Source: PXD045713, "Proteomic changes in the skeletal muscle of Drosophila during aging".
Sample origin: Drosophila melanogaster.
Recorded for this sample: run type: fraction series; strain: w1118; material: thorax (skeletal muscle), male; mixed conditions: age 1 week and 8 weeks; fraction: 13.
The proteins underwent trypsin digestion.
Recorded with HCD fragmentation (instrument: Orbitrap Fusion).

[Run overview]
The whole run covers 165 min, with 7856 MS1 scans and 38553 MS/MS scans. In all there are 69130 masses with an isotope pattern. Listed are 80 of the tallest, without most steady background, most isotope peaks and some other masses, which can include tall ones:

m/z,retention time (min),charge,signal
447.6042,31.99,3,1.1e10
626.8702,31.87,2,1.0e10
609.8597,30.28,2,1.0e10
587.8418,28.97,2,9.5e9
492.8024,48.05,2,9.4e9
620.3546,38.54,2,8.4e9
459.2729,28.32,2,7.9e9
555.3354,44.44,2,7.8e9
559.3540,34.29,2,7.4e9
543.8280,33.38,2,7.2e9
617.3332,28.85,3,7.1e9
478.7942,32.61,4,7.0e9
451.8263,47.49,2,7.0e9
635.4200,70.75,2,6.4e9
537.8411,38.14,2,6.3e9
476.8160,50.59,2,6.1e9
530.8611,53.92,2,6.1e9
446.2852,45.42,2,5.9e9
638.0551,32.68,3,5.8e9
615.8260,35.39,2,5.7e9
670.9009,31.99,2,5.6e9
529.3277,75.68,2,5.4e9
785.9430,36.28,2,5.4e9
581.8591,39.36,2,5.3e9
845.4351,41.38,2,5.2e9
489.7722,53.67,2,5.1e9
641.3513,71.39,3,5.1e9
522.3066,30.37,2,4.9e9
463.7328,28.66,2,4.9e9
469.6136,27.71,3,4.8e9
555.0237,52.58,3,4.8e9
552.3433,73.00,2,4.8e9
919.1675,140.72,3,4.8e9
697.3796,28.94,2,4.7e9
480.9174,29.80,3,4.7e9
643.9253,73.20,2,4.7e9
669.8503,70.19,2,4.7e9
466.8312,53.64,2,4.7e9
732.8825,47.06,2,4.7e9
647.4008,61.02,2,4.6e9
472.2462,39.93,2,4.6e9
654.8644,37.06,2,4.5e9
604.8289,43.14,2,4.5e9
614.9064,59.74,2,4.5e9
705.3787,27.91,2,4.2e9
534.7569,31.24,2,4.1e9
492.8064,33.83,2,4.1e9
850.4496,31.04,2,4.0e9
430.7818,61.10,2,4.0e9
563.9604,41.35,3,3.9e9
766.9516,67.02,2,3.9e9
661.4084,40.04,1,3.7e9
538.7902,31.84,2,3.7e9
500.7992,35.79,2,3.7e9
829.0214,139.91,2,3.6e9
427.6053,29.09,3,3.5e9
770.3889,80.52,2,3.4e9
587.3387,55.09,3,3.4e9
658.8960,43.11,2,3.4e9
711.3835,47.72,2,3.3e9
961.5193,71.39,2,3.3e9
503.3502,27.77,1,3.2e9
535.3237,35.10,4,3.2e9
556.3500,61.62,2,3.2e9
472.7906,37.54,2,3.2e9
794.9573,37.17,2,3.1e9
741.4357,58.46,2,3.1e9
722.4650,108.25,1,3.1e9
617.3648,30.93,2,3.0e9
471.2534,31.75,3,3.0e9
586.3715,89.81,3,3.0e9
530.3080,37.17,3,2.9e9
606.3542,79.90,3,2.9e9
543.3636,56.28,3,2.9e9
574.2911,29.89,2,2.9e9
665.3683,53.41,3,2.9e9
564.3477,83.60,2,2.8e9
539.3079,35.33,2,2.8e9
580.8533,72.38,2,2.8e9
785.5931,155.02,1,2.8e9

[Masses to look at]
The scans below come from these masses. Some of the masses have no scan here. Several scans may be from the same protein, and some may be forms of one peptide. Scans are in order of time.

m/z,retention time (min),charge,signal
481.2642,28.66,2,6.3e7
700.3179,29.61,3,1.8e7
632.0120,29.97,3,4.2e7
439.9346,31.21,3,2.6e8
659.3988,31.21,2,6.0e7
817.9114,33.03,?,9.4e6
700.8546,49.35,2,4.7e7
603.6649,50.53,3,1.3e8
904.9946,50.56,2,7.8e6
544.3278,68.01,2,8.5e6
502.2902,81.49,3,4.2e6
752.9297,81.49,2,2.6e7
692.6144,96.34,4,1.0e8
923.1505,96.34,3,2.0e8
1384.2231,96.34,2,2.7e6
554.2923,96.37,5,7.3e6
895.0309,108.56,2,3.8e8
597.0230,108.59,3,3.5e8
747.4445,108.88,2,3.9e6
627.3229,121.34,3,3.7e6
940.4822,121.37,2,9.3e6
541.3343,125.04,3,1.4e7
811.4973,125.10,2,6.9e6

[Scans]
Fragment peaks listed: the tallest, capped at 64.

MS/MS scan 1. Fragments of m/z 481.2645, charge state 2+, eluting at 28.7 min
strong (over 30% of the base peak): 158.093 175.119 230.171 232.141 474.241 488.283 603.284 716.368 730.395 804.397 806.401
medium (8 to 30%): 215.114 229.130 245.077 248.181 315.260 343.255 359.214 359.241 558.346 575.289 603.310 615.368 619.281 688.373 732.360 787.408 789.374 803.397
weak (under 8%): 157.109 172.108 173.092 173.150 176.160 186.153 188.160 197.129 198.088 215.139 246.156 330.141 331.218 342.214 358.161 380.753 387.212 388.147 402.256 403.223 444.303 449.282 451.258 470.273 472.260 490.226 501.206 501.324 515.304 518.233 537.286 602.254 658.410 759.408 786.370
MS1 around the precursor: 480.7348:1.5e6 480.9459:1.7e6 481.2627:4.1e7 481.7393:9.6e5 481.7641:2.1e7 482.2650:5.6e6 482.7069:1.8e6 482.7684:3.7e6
Shortlist: {"[TMT6plex]-ITGGGDGR": "90%"}
From: CG16985 protein (BcDNA:RE30174, Q9VZZ6)
Fragment assignments: 232.14 -> y2; 175.12 -> y1; 230.17 -> cleaved tag; 730.40 -> b6; 158.09 -> y1-NH3; 315.26 -> a1; 343.26 -> b1; 619.28 -> y7; 215.11 -> y2-NH3; 615.37 -> b5; 558.35 -> b4; 444.30 -> b2; 518.23 -> y6; 501.32 -> b3; 157.11 -> y1-H2O; 602.25 -> y7-NH3; 330.14 -> y3-NH3; 501.21 -> y6-NH3; 472.26 -> parent-H2O++

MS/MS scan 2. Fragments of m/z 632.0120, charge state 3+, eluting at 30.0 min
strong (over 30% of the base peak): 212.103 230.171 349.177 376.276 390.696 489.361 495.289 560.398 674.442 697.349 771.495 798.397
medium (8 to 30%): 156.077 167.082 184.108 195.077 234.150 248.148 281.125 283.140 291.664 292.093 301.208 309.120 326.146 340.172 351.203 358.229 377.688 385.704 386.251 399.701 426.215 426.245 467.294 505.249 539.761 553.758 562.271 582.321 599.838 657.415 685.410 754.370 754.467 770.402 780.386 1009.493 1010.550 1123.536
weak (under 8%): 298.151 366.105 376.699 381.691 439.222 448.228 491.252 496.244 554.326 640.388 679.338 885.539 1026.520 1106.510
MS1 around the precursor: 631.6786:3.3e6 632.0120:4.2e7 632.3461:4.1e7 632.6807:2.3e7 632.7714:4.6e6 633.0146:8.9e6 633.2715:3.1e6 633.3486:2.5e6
Shortlist: {"[TMT6plex]-AGHSDTPNNPNALK[TMT6plex]": "99%"}
From: Fasciclin-1 (Fas1, P10674)
Fragment assignments: 697.35 -> b5; 376.28 -> y1; 771.50 -> y5; 560.40 -> y3; 489.36 -> y2; 349.18 -> b5++; 798.40 -> b6; 674.44 -> y4; 212.10 -> internal PN; 230.17 -> cleaved tag; 390.70 -> b6-H2O++; 495.29 -> b3; 399.70 -> b6++; 326.15 -> internal PNN; 780.39 -> b6-H2O; 770.40 -> a6; 358.23 -> b2; 467.29 -> a3; 248.15 -> b3++; 283.14 -> internal PNA; 505.25 -> b8++; 1009.49 -> b8; 582.32 -> b4; 657.42 -> y4-NH3; 340.17 -> b5-H2O++; 184.11 -> internal PN-CO; 1123.54 -> b9; 291.66 -> b4++; 553.76 -> b9-NH3++; 754.47 -> y5-NH3; 386.25 -> y5++; 562.27 -> b9++; 301.21 -> b1; 885.54 -> y6; 448.23 -> b7++; 554.33 -> a4; 496.24 -> b8-H2O++; 679.34 -> b5-H2O; 439.22 -> b7-H2O++; 1106.51 -> b9-NH3

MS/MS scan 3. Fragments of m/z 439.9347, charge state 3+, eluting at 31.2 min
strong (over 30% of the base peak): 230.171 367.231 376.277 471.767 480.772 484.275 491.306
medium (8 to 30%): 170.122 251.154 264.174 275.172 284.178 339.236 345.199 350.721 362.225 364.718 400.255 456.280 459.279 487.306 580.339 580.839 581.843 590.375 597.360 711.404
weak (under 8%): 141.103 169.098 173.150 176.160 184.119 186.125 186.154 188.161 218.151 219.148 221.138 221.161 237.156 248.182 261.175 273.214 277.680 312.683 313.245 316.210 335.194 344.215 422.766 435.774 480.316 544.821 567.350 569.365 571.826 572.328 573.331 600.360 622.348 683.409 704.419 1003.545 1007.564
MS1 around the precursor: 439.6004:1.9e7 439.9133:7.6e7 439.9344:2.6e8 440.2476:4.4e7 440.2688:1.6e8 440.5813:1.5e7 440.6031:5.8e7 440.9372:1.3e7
Shortlist: {"[TMT6plex]-DRLNVDK[TMT6plex]": "99%"}
From: Fasciclin-1 (Fas1, P10674)
Fragment assignments: 230.17 -> cleaved tag; 376.28 -> y1; 491.31 -> y2; 484.28 -> b2-NH3; 471.77 -> b6++; 251.15 -> b2++; 597.36 -> b3-NH3; 345.20 -> b1; 711.40 -> b4-NH3; 364.72 -> b4++; 590.38 -> y3; 487.31 -> y6++; 704.42 -> y4

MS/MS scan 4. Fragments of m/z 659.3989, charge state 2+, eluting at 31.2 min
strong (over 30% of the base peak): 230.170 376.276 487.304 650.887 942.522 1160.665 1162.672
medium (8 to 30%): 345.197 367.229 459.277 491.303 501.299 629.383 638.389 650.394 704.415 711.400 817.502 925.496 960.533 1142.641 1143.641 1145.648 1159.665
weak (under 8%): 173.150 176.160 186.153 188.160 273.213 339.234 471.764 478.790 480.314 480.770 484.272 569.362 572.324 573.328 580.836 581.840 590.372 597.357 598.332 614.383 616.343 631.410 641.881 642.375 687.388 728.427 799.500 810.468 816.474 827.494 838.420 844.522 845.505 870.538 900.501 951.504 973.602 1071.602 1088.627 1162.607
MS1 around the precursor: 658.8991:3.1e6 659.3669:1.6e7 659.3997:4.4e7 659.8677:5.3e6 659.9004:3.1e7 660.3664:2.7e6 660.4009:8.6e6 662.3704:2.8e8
Same neutral mass as scan 3, at another charge and at about the same time. Shared peaks include scan 3's b1, b6++, y1, y2, y3, y4 and y6++.
Shortlist: {"[TMT6plex]-DRLNVDK[TMT6plex]": "99%"}
From: Fasciclin-1 (Fas1, P10674)
Fragment assignments: 650.89 -> parent-NH3++; 376.28 -> y1; 230.17 -> cleaved tag; 942.52 -> b6; 487.30 -> y6++; 650.39 -> parent-H2O++; 925.50 -> b6-NH3; 345.20 -> b1; 501.30 -> b2; 817.50 -> y5; 491.30 -> y2; 711.40 -> b4-NH3; 704.42 -> y4; 471.76 -> b6++; 799.50 -> a5; 484.27 -> b2-NH3; 590.37 -> y3; 827.49 -> b5; 597.36 -> b3-NH3; 687.39 -> y4-NH3; 728.43 -> b4; 810.47 -> b5-NH3; 478.79 -> y6-NH3++; 614.38 -> b3; 973.60 -> y6

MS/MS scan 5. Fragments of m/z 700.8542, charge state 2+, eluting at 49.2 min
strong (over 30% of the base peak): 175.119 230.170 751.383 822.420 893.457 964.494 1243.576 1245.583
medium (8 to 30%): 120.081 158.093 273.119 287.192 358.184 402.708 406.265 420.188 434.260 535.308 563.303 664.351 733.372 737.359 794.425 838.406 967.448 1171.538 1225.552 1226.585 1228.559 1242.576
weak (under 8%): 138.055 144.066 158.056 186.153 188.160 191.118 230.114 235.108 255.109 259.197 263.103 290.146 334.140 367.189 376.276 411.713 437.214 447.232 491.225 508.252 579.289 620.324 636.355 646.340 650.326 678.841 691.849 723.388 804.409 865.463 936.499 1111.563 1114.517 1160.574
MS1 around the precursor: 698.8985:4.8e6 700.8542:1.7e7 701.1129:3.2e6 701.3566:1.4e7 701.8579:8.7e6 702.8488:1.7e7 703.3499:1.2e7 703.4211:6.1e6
Shortlist: {"[TMT6plex]-GFETSAAAFDR": "99%"}
From: phosphoinositide 5-phosphatase (Synj, Q5U0V7)
Fragment assignments: 175.12 -> y1; 893.46 -> b7; 230.17 -> cleaved tag; 822.42 -> b6; 964.49 -> b8; 751.38 -> b5; 563.30 -> b3; 838.41 -> y8; 120.08 -> F immonium; 287.19 -> b1; 273.12 -> y2-NH3; 733.37 -> b5-H2O; 406.27 -> a2; 664.35 -> b4; 420.19 -> y3-NH3; 434.26 -> b2; 1226.59 -> b10; 535.31 -> a3; 967.45 -> y9; 158.09 -> y1-NH3; 794.43 -> a6; 737.36 -> y7; 1114.52 -> y10; 650.33 -> y6; 691.85 -> parent-H2O++; 259.20 -> a1; 579.29 -> y5; 508.25 -> y4; 804.41 -> b6-H2O; 263.10 -> internal FD; 723.39 -> a5; 865.46 -> a7; 491.23 -> y4-NH3; 290.15 -> y2; 636.36 -> a4; 230.11 -> internal SAA; 437.21 -> y3; 646.34 -> b4-H2O; 1111.56 -> b9; 334.14 -> internal AFD; 936.50 -> a8; 235.11 -> internal FD-CO

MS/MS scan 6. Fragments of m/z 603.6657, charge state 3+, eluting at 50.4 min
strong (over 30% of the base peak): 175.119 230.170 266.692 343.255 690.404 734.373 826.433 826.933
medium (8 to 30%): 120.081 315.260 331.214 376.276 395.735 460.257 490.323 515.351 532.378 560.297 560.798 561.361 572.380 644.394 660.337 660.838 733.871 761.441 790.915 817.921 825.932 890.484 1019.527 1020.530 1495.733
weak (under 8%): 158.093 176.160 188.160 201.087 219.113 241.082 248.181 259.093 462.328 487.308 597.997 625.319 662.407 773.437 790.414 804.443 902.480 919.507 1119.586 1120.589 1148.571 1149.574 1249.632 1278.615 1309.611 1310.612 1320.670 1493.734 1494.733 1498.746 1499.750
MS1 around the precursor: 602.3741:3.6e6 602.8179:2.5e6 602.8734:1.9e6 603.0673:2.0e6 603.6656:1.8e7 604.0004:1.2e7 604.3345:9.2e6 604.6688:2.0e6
Shortlist: {"[TMT6plex]-LFAEAEEEEK[TMT6plex]R": "99%"}
From: Vesicle-fusing ATPase 1 (comt, P46461) (or a close relative)
Fragment assignments: 230.17 -> cleaved tag; 690.40 -> b4; 266.69 -> y2++; 343.26 -> b1; 175.12 -> y1; 561.36 -> b3; 761.44 -> b5; 490.32 -> b2; 733.87 -> y10++; 460.26 -> y5++; 315.26 -> a1; 560.80 -> y7++ 13C; 890.48 -> b6; 395.74 -> y4++; 560.30 -> y7++; 660.84 -> y9++ 13C; 331.21 -> y3++; 515.35 -> y2-NH3; 1020.53 -> b7 13C; 660.34 -> y9++; 120.08 -> F immonium; 644.39 -> y3-NH3; 1019.53 -> b7; 532.38 -> y2; 1120.59 -> y7 13C; 201.09 -> internal AE; 773.44 -> y4-NH3; 662.41 -> a4; 1119.59 -> y7; 1149.57 -> b8 13C; 487.31 -> internal EK[TMT6plex]; 219.11 -> internal FA; 241.08 -> internal EE-H2O; 1148.57 -> b8; 259.09 -> internal EE; 462.33 -> a2; 902.48 -> y5-NH3; 919.51 -> y5; 158.09 -> y1-NH3

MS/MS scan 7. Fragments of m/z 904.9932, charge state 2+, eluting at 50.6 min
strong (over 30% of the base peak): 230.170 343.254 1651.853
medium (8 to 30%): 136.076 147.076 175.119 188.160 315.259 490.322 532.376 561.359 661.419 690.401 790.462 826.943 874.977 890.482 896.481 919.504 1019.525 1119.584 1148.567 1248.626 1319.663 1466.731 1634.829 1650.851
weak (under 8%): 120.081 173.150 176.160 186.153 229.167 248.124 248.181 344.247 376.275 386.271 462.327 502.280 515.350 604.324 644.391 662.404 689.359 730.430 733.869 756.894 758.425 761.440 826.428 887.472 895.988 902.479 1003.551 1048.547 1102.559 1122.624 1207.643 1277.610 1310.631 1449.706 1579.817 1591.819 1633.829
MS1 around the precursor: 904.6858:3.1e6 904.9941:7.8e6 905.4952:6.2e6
The same neutral mass as scan 6, at another charge and at about the same time. Recurring here: scan 6's b6, b7, b8, y1, y2, y5, y7 and y10++.
Shortlist: {"[TMT6plex]-LFAEAEEEEK[TMT6plex]R": "99%"}
From: Vesicle-fusing ATPase 1 (comt, P46461) (or a close relative)
Fragment assignments: 230.17 -> cleaved tag; 343.25 -> b1; 532.38 -> y2; 315.26 -> a1; 490.32 -> b2; 1466.73 -> y10; 896.48 -> parent-NH3++; 690.40 -> b4; 1119.58 -> y7; 1319.66 -> y9; 175.12 -> y1; 561.36 -> b3; 790.46 -> y4; 1248.63 -> y8; 919.50 -> y5; 661.42 -> y3; 890.48 -> b6; 1019.53 -> b7; 1148.57 -> b8; 761.44 -> b5; 895.99 -> parent-H2O++; 462.33 -> a2; 515.35 -> y2-NH3; 662.40 -> a4; 1277.61 -> b9; 1048.55 -> y6; 733.87 -> y10++; 1449.71 -> y10-NH3; 644.39 -> y3-NH3; 1102.56 -> y7-NH3; 120.08 -> F immonium; 902.48 -> y5-NH3

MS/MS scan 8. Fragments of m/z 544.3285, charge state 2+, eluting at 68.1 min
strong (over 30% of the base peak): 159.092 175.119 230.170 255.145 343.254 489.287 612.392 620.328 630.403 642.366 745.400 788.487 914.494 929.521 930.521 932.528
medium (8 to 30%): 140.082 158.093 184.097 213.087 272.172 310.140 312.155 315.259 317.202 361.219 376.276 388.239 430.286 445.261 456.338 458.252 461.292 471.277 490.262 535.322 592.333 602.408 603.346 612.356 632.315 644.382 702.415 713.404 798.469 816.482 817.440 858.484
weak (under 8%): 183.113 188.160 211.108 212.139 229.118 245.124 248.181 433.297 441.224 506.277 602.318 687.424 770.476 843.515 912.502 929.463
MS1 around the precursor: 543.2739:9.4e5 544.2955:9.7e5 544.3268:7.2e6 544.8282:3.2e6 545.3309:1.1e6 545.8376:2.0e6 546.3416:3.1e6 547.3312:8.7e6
Shortlist: {"[TMT6plex]-LISSWPR": "75%", "anything else": "25%"}
From: LP13643p (casp-RB, F0JAP4), if the peptide is right
Fragment assignments: 630.40 -> b4; 230.17 -> cleaved tag; 255.15 -> y2-NH3; 343.25 -> b1; 745.40 -> y6; 159.09 -> W immonium; 788.49 -> a5; 175.12 -> y1; 612.39 -> b4-H2O; 816.48 -> b5; 315.26 -> a1; 272.17 -> y2; 456.34 -> b2; 632.32 -> y5; 798.47 -> b5-H2O; 602.41 -> a4; 158.09 -> y1-NH3; 535.32 -> parent-H2O++; 458.25 -> y3; 441.22 -> y3-NH3

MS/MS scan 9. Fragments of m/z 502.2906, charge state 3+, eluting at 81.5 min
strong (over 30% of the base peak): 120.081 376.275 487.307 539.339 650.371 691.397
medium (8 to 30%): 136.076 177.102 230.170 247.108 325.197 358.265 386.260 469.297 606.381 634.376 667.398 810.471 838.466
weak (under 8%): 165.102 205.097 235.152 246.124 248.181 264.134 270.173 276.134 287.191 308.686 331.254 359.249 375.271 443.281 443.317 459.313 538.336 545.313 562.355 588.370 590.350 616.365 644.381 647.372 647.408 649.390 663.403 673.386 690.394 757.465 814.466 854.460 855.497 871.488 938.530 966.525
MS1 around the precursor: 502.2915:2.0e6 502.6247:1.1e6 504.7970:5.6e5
Shortlist: {"[TMT6plex]-GVTFGFQYK[TMT6plex]": "99%"}
From: Large ribosomal subunit protein uL6 (RpL9, P50882)
Fragment assignments: 120.08 -> F immonium; 691.40 -> b5; 539.34 -> y2; 376.28 -> y1; 487.31 -> b3; 650.37 -> y3-NH3; 634.38 -> b4; 386.26 -> b2; 230.17 -> cleaved tag; 667.40 -> y3; 469.30 -> b3-H2O; 810.47 -> a6; 606.38 -> a4; 136.08 -> Y immonium; 177.10 -> internal FG-CO; 358.27 -> a2; 838.47 -> b6; 287.19 -> b1; 663.40 -> a5; 459.31 -> a3; 616.37 -> b4-H2O; 205.10 -> internal FG; 276.13 -> internal FQ; 966.53 -> b7; 649.39 -> y3-H2O; 871.49 -> y5; 270.17 -> y2++; 673.39 -> b5-H2O; 359.25 -> y1-NH3; 854.46 -> y5-NH3; 938.53 -> a7; 814.47 -> y4

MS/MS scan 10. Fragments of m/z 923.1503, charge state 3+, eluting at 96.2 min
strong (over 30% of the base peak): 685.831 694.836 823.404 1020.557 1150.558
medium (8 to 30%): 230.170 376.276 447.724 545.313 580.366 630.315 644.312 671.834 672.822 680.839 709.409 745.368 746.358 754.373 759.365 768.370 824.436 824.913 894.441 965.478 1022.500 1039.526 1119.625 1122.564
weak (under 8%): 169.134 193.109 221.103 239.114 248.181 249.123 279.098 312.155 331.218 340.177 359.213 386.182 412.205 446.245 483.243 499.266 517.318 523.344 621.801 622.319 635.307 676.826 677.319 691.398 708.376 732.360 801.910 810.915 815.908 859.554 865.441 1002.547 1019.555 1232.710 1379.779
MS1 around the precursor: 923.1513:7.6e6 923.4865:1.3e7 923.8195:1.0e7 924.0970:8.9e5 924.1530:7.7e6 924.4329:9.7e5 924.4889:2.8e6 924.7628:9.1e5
Shortlist: {"[TMT6plex]-ESVYDAAGQHTFLVPVDEGFK[TMT6plex]": "99%"}
From: Fasciclin-1 (Fas1, P10674)
Fragment assignments: 1020.56 -> y7; 1150.56 -> b9; 823.40 -> b5; 685.83 -> b11-H2O++; 694.84 -> b11++; 709.41 -> y4; 644.31 -> b10++; 230.17 -> cleaved tag; 580.37 -> y3; 759.37 -> b12-H2O++; 894.44 -> b6; 376.28 -> y1; 1022.50 -> b8; 965.48 -> b7; 1119.63 -> y8; 768.37 -> b12++; 824.44 -> y5; 545.31 -> b3; 824.91 -> b13++; 1122.56 -> a9; 523.34 -> y2; 708.38 -> b4; 239.11 -> internal HT; 359.21 -> b1; 446.25 -> b2; 221.10 -> internal HT-H2O; 1232.71 -> y9; 691.40 -> y4-H2O; 815.91 -> b13-H2O++; 1379.78 -> y10; 517.32 -> a3; 1002.55 -> y7-H2O; 635.31 -> b10-H2O++; 499.27 -> internal HTFL; 312.16 -> internal PVD; 865.44 -> b14-H2O++; 249.12 -> internal TF; 386.18 -> internal HTF; 331.22 -> a1; 279.10 -> internal YD

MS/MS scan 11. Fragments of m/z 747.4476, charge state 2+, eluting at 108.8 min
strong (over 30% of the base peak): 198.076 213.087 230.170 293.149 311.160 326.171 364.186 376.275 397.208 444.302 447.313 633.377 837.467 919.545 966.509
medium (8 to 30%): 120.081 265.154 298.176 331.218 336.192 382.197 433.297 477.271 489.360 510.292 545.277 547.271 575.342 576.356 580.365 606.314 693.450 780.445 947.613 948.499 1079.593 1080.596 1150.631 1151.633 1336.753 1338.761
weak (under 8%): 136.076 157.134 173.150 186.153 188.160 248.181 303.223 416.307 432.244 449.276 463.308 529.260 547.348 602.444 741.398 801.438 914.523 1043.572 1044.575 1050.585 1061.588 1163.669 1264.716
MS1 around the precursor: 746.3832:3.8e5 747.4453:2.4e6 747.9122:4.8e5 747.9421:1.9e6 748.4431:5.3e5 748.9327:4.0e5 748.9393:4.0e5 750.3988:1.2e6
Shortlist: {"[TMT6plex]-TLMPELFGK[TMT6plex]": "99%"}
From: RE54230p (Dmel\CG30339, Q8SXR4)
Fragment assignments: 230.17 -> cleaved tag; 376.28 -> y1; 919.55 -> y6; 444.30 -> b2; 575.34 -> b3; 331.22 -> b1; 433.30 -> y2; 580.37 -> y3; 693.45 -> y4; 120.08 -> F immonium; 801.44 -> b5; 547.35 -> a3; 1050.59 -> y7; 416.31 -> a2; 303.22 -> a1; 1044.58 -> b7-H2O 13C; 914.52 -> b6; 1061.59 -> b7; 1163.67 -> y8; 1043.57 -> b7-H2O

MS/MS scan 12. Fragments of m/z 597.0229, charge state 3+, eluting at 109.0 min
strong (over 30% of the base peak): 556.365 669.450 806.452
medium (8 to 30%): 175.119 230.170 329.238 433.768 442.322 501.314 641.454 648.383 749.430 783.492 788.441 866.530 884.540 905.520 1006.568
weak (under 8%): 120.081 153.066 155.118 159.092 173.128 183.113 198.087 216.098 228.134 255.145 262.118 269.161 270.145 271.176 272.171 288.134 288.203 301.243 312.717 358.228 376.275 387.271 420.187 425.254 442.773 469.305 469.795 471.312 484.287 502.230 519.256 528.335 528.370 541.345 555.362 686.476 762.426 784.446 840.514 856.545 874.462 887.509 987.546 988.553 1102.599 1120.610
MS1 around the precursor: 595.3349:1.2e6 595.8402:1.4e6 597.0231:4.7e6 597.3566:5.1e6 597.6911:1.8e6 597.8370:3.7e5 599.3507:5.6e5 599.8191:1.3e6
Shortlist: {"[TMT6plex]-VININTVGTFNVIR": "99%"}
From: 3-hydroxyacyl-CoA dehydrogenase type-2 (scu, O18404)
Fragment assignments: 556.37 -> b3; 806.45 -> y7; 669.45 -> b4; 442.32 -> b2; 783.49 -> b5; 329.24 -> b1; 905.52 -> y8; 866.53 -> b6-H2O; 175.12 -> y1; 641.45 -> a4; 648.38 -> y5; 749.43 -> y6; 501.31 -> y4; 788.44 -> y7-H2O; 884.54 -> b6; 1006.57 -> y9; 230.17 -> cleaved tag; 198.09 -> internal NT-H2O; 301.24 -> a1; 528.37 -> a3; 120.08 -> F immonium; 228.13 -> internal IN; 262.12 -> internal FN; 288.20 -> y2; 216.10 -> internal NT; 988.55 -> y9-H2O; 271.18 -> y2-NH3; 387.27 -> y3; 484.29 -> y4-NH3; 1102.60 -> y10-H2O; 420.19 -> internal GTFN; 856.55 -> a6; 887.51 -> y8-H2O; 1120.61 -> y10

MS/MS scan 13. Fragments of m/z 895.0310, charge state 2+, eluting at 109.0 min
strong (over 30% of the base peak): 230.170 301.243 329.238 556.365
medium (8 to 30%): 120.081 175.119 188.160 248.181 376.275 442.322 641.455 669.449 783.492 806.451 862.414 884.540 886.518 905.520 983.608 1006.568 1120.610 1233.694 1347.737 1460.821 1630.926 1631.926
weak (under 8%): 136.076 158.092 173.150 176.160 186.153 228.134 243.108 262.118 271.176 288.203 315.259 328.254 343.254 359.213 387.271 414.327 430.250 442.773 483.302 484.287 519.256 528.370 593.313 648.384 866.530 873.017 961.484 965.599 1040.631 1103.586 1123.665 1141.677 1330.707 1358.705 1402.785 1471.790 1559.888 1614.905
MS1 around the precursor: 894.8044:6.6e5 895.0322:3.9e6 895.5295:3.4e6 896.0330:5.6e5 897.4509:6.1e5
The same neutral mass as scan 12, at another charge and at about the same time. Recurring here: scan 12's y1, y2, y3, y5, y7, y8, y9 and y10.
Shortlist: {"[TMT6plex]-VININTVGTFNVIR": "99%"}
From: 3-hydroxyacyl-CoA dehydrogenase type-2 (scu, O18404)
Fragment assignments: 230.17 -> cleaved tag; 329.24 -> b1; 301.24 -> a1; 556.37 -> b3; 1460.82 -> y13; 175.12 -> y1; 1347.74 -> y12; 442.32 -> b2; 1120.61 -> y10; 884.54 -> b6; 783.49 -> b5; 669.45 -> b4; 806.45 -> y7; 886.52 -> parent-NH3++; 120.08 -> F immonium; 1233.69 -> y11; 1006.57 -> y9; 983.61 -> b7; 641.46 -> a4; 905.52 -> y8; 484.29 -> y4-NH3; 528.37 -> a3; 1040.63 -> b8; 271.18 -> y2-NH3; 414.33 -> a2; 228.13 -> internal IN; 288.20 -> y2; 262.12 -> internal FN; 1330.71 -> y12-NH3; 1141.68 -> b9; 1103.59 -> y10-NH3; 648.38 -> y5; 866.53 -> b6-H2O; 158.09 -> y1-NH3; 1123.67 -> b9-H2O; 1402.79 -> b11; 387.27 -> y3; 965.60 -> b7-H2O; 483.30 -> y4-H2O

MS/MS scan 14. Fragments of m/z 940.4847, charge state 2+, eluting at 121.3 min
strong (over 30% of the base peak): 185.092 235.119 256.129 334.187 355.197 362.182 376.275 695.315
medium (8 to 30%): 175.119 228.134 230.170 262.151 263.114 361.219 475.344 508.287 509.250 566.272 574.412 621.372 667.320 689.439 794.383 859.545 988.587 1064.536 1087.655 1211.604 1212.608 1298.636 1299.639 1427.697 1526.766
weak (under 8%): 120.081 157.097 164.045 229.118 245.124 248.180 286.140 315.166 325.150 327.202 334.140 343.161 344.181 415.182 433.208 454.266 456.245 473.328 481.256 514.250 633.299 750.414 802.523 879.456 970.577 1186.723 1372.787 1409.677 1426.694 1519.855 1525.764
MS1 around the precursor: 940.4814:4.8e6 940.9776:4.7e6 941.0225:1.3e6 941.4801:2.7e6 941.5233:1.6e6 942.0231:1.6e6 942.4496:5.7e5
Shortlist: {"[Acetyl]-AAAVVQSFGQEELFVSR": "99%"}
From: GEO07195p1 (Dmel\CG13117, Q9VL93)
Fragment assignments: 256.13 -> b3; 185.09 -> b2; 355.20 -> b4; 1299.64 -> y11 13C; 1064.54 -> y9; 1298.64 -> y11; 228.13 -> a3; 1526.77 -> y13 13C; 262.15 -> y2; 175.12 -> y1; 1427.70 -> y12 13C; 621.37 -> y5; 1212.61 -> y10 13C; 508.29 -> y4; 1211.60 -> y10; 361.22 -> y3; 1426.69 -> y12; 750.41 -> y6; 1525.76 -> y13; 454.27 -> b5; 1409.68 -> y12-NH3; 327.20 -> a4; 879.46 -> y7; 120.08 -> F immonium; 245.12 -> y2-NH3; 157.10 -> a2; 315.17 -> internal VQS

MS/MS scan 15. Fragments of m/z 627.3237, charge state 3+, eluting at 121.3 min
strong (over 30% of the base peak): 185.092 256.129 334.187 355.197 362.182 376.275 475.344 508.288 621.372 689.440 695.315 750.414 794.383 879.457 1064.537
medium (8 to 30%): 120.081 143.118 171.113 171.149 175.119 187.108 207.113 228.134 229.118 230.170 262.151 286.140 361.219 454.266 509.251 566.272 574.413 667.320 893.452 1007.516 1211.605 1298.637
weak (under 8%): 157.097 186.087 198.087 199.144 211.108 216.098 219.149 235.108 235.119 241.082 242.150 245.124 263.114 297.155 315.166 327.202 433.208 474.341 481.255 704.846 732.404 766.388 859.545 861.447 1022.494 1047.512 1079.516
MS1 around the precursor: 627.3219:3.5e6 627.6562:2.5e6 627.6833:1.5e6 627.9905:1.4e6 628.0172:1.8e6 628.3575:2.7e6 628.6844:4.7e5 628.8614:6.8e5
Same neutral mass as scan 14, in a different charge state and at about the same time. The peaks in common include scan 14's y3, y4, y5, y6, y7, y9, y10 and y11.
Shortlist: {"[Acetyl]-AAAVVQSFGQEELFVSR": "99%"}
From: GEO07195p1 (Dmel\CG13117, Q9VL93)
Fragment assignments: 256.13 -> b3; 185.09 -> b2; 508.29 -> y4; 355.20 -> b4; 621.37 -> y5; 1064.54 -> y9; 879.46 -> y7; 750.41 -> y6; 1298.64 -> y11; 120.08 -> F immonium; 228.13 -> a3; 361.22 -> y3; 262.15 -> y2; 1211.61 -> y10; 175.12 -> y1; 187.11 -> internal VS; 454.27 -> b5; 143.12 -> internal AV-CO; 171.15 -> internal VV-CO; 207.11 -> internal SF-CO; 171.11 -> internal AV; 1007.52 -> y8; 245.12 -> y2-NH3; 198.09 -> internal QS-H2O; 327.20 -> a4; 861.45 -> y7-H2O; 242.15 -> internal AAV; 186.09 -> internal GQ; 315.17 -> internal VQS; 1047.51 -> y9-NH3; 297.16 -> internal VQS-H2O; 704.85 -> y12-H2O++; 732.40 -> y6-H2O; 216.10 -> internal QS; 199.14 -> internal VV; 157.10 -> a2; 235.11 -> internal SF

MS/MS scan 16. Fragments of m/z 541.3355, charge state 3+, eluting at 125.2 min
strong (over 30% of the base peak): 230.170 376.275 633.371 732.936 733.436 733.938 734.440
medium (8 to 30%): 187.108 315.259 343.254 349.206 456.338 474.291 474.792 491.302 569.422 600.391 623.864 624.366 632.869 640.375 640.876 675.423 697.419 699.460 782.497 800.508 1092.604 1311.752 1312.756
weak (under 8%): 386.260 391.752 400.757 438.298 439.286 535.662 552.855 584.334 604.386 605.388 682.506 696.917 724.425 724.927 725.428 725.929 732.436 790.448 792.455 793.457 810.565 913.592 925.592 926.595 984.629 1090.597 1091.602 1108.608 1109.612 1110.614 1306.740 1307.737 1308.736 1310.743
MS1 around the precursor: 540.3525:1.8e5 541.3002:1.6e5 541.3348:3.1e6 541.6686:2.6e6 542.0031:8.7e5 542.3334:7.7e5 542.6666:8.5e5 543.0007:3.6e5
Shortlist: {"[TMT6plex]-LLDYTLAINK[TMT6plex]": "90%"}
From: FI01414p (Mtr3, Q9VW53)
Fragment assignments: 230.17 -> cleaved tag; 376.28 -> y1; 343.25 -> b1; 456.34 -> b2; 315.26 -> a1; 640.38 -> y9++; 535.66 -> parent-NH3+++

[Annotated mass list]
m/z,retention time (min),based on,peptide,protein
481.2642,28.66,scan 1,[TMT6plex]-ITGGGDGR,CG16985 protein (Q9VZZ6)
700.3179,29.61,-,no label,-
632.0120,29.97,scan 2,[TMT6plex]-AGHSDTPNNPNALK[TMT6plex],Fas1
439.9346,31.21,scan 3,[TMT6plex]-DRLNVDK[TMT6plex],Fas1
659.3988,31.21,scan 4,[TMT6plex]-DRLNVDK[TMT6plex],Fas1
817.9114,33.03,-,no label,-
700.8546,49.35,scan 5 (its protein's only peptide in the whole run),[TMT6plex]-GFETSAAAFDR,Synj (rests on one peptide)
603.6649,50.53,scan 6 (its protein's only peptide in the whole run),[TMT6plex]-LFAEAEEEEK[TMT6plex]R,comt (or a close relative) (rests on one peptide)
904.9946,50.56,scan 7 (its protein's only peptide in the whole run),[TMT6plex]-LFAEAEEEEK[TMT6plex]R,comt (or a close relative) (rests on one peptide)
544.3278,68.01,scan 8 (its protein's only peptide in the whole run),[TMT6plex]-LISSWPR (uncertain),"casp-RB, if the peptide is right (rests on one peptide)"
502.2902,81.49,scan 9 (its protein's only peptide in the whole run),[TMT6plex]-GVTFGFQYK[TMT6plex],RpL9 (rests on one peptide)
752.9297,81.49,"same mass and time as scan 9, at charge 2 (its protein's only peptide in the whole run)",[TMT6plex]-GVTFGFQYK[TMT6plex],RpL9 (rests on one peptide)
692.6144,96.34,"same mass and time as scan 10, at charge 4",[TMT6plex]-ESVYDAAGQHTFLVPVDEGFK[TMT6plex],Fas1
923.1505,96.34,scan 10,[TMT6plex]-ESVYDAAGQHTFLVPVDEGFK[TMT6plex],Fas1
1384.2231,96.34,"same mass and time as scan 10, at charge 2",[TMT6plex]-ESVYDAAGQHTFLVPVDEGFK[TMT6plex],Fas1
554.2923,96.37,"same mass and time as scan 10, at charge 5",[TMT6plex]-ESVYDAAGQHTFLVPVDEGFK[TMT6plex],Fas1
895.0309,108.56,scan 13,[TMT6plex]-VININTVGTFNVIR,scu
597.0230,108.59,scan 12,[TMT6plex]-VININTVGTFNVIR,scu
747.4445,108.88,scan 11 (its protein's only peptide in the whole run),[TMT6plex]-TLMPELFGK[TMT6plex],RE54230p (Q8SXR4) (rests on one peptide)
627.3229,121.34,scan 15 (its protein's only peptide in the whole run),[Acetyl]-AAAVVQSFGQEELFVSR,GEO07195p1 (Q9VL93) (rests on one peptide)
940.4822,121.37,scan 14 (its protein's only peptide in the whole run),[Acetyl]-AAAVVQSFGQEELFVSR,GEO07195p1 (Q9VL93) (rests on one peptide)
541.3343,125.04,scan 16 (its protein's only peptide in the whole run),[TMT6plex]-LLDYTLAINK[TMT6plex],Mtr3 (rests on one peptide)
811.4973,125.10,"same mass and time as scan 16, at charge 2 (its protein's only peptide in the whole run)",[TMT6plex]-LLDYTLAINK[TMT6plex],Mtr3 (rests on one peptide)

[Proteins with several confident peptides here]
- Scans 2, 3, 4 and 10: 3 peptides of Fasciclin-1 (Fas1, P10674). These scans cover residues 151-164, 192-212 and 393-399 of its 652 residues.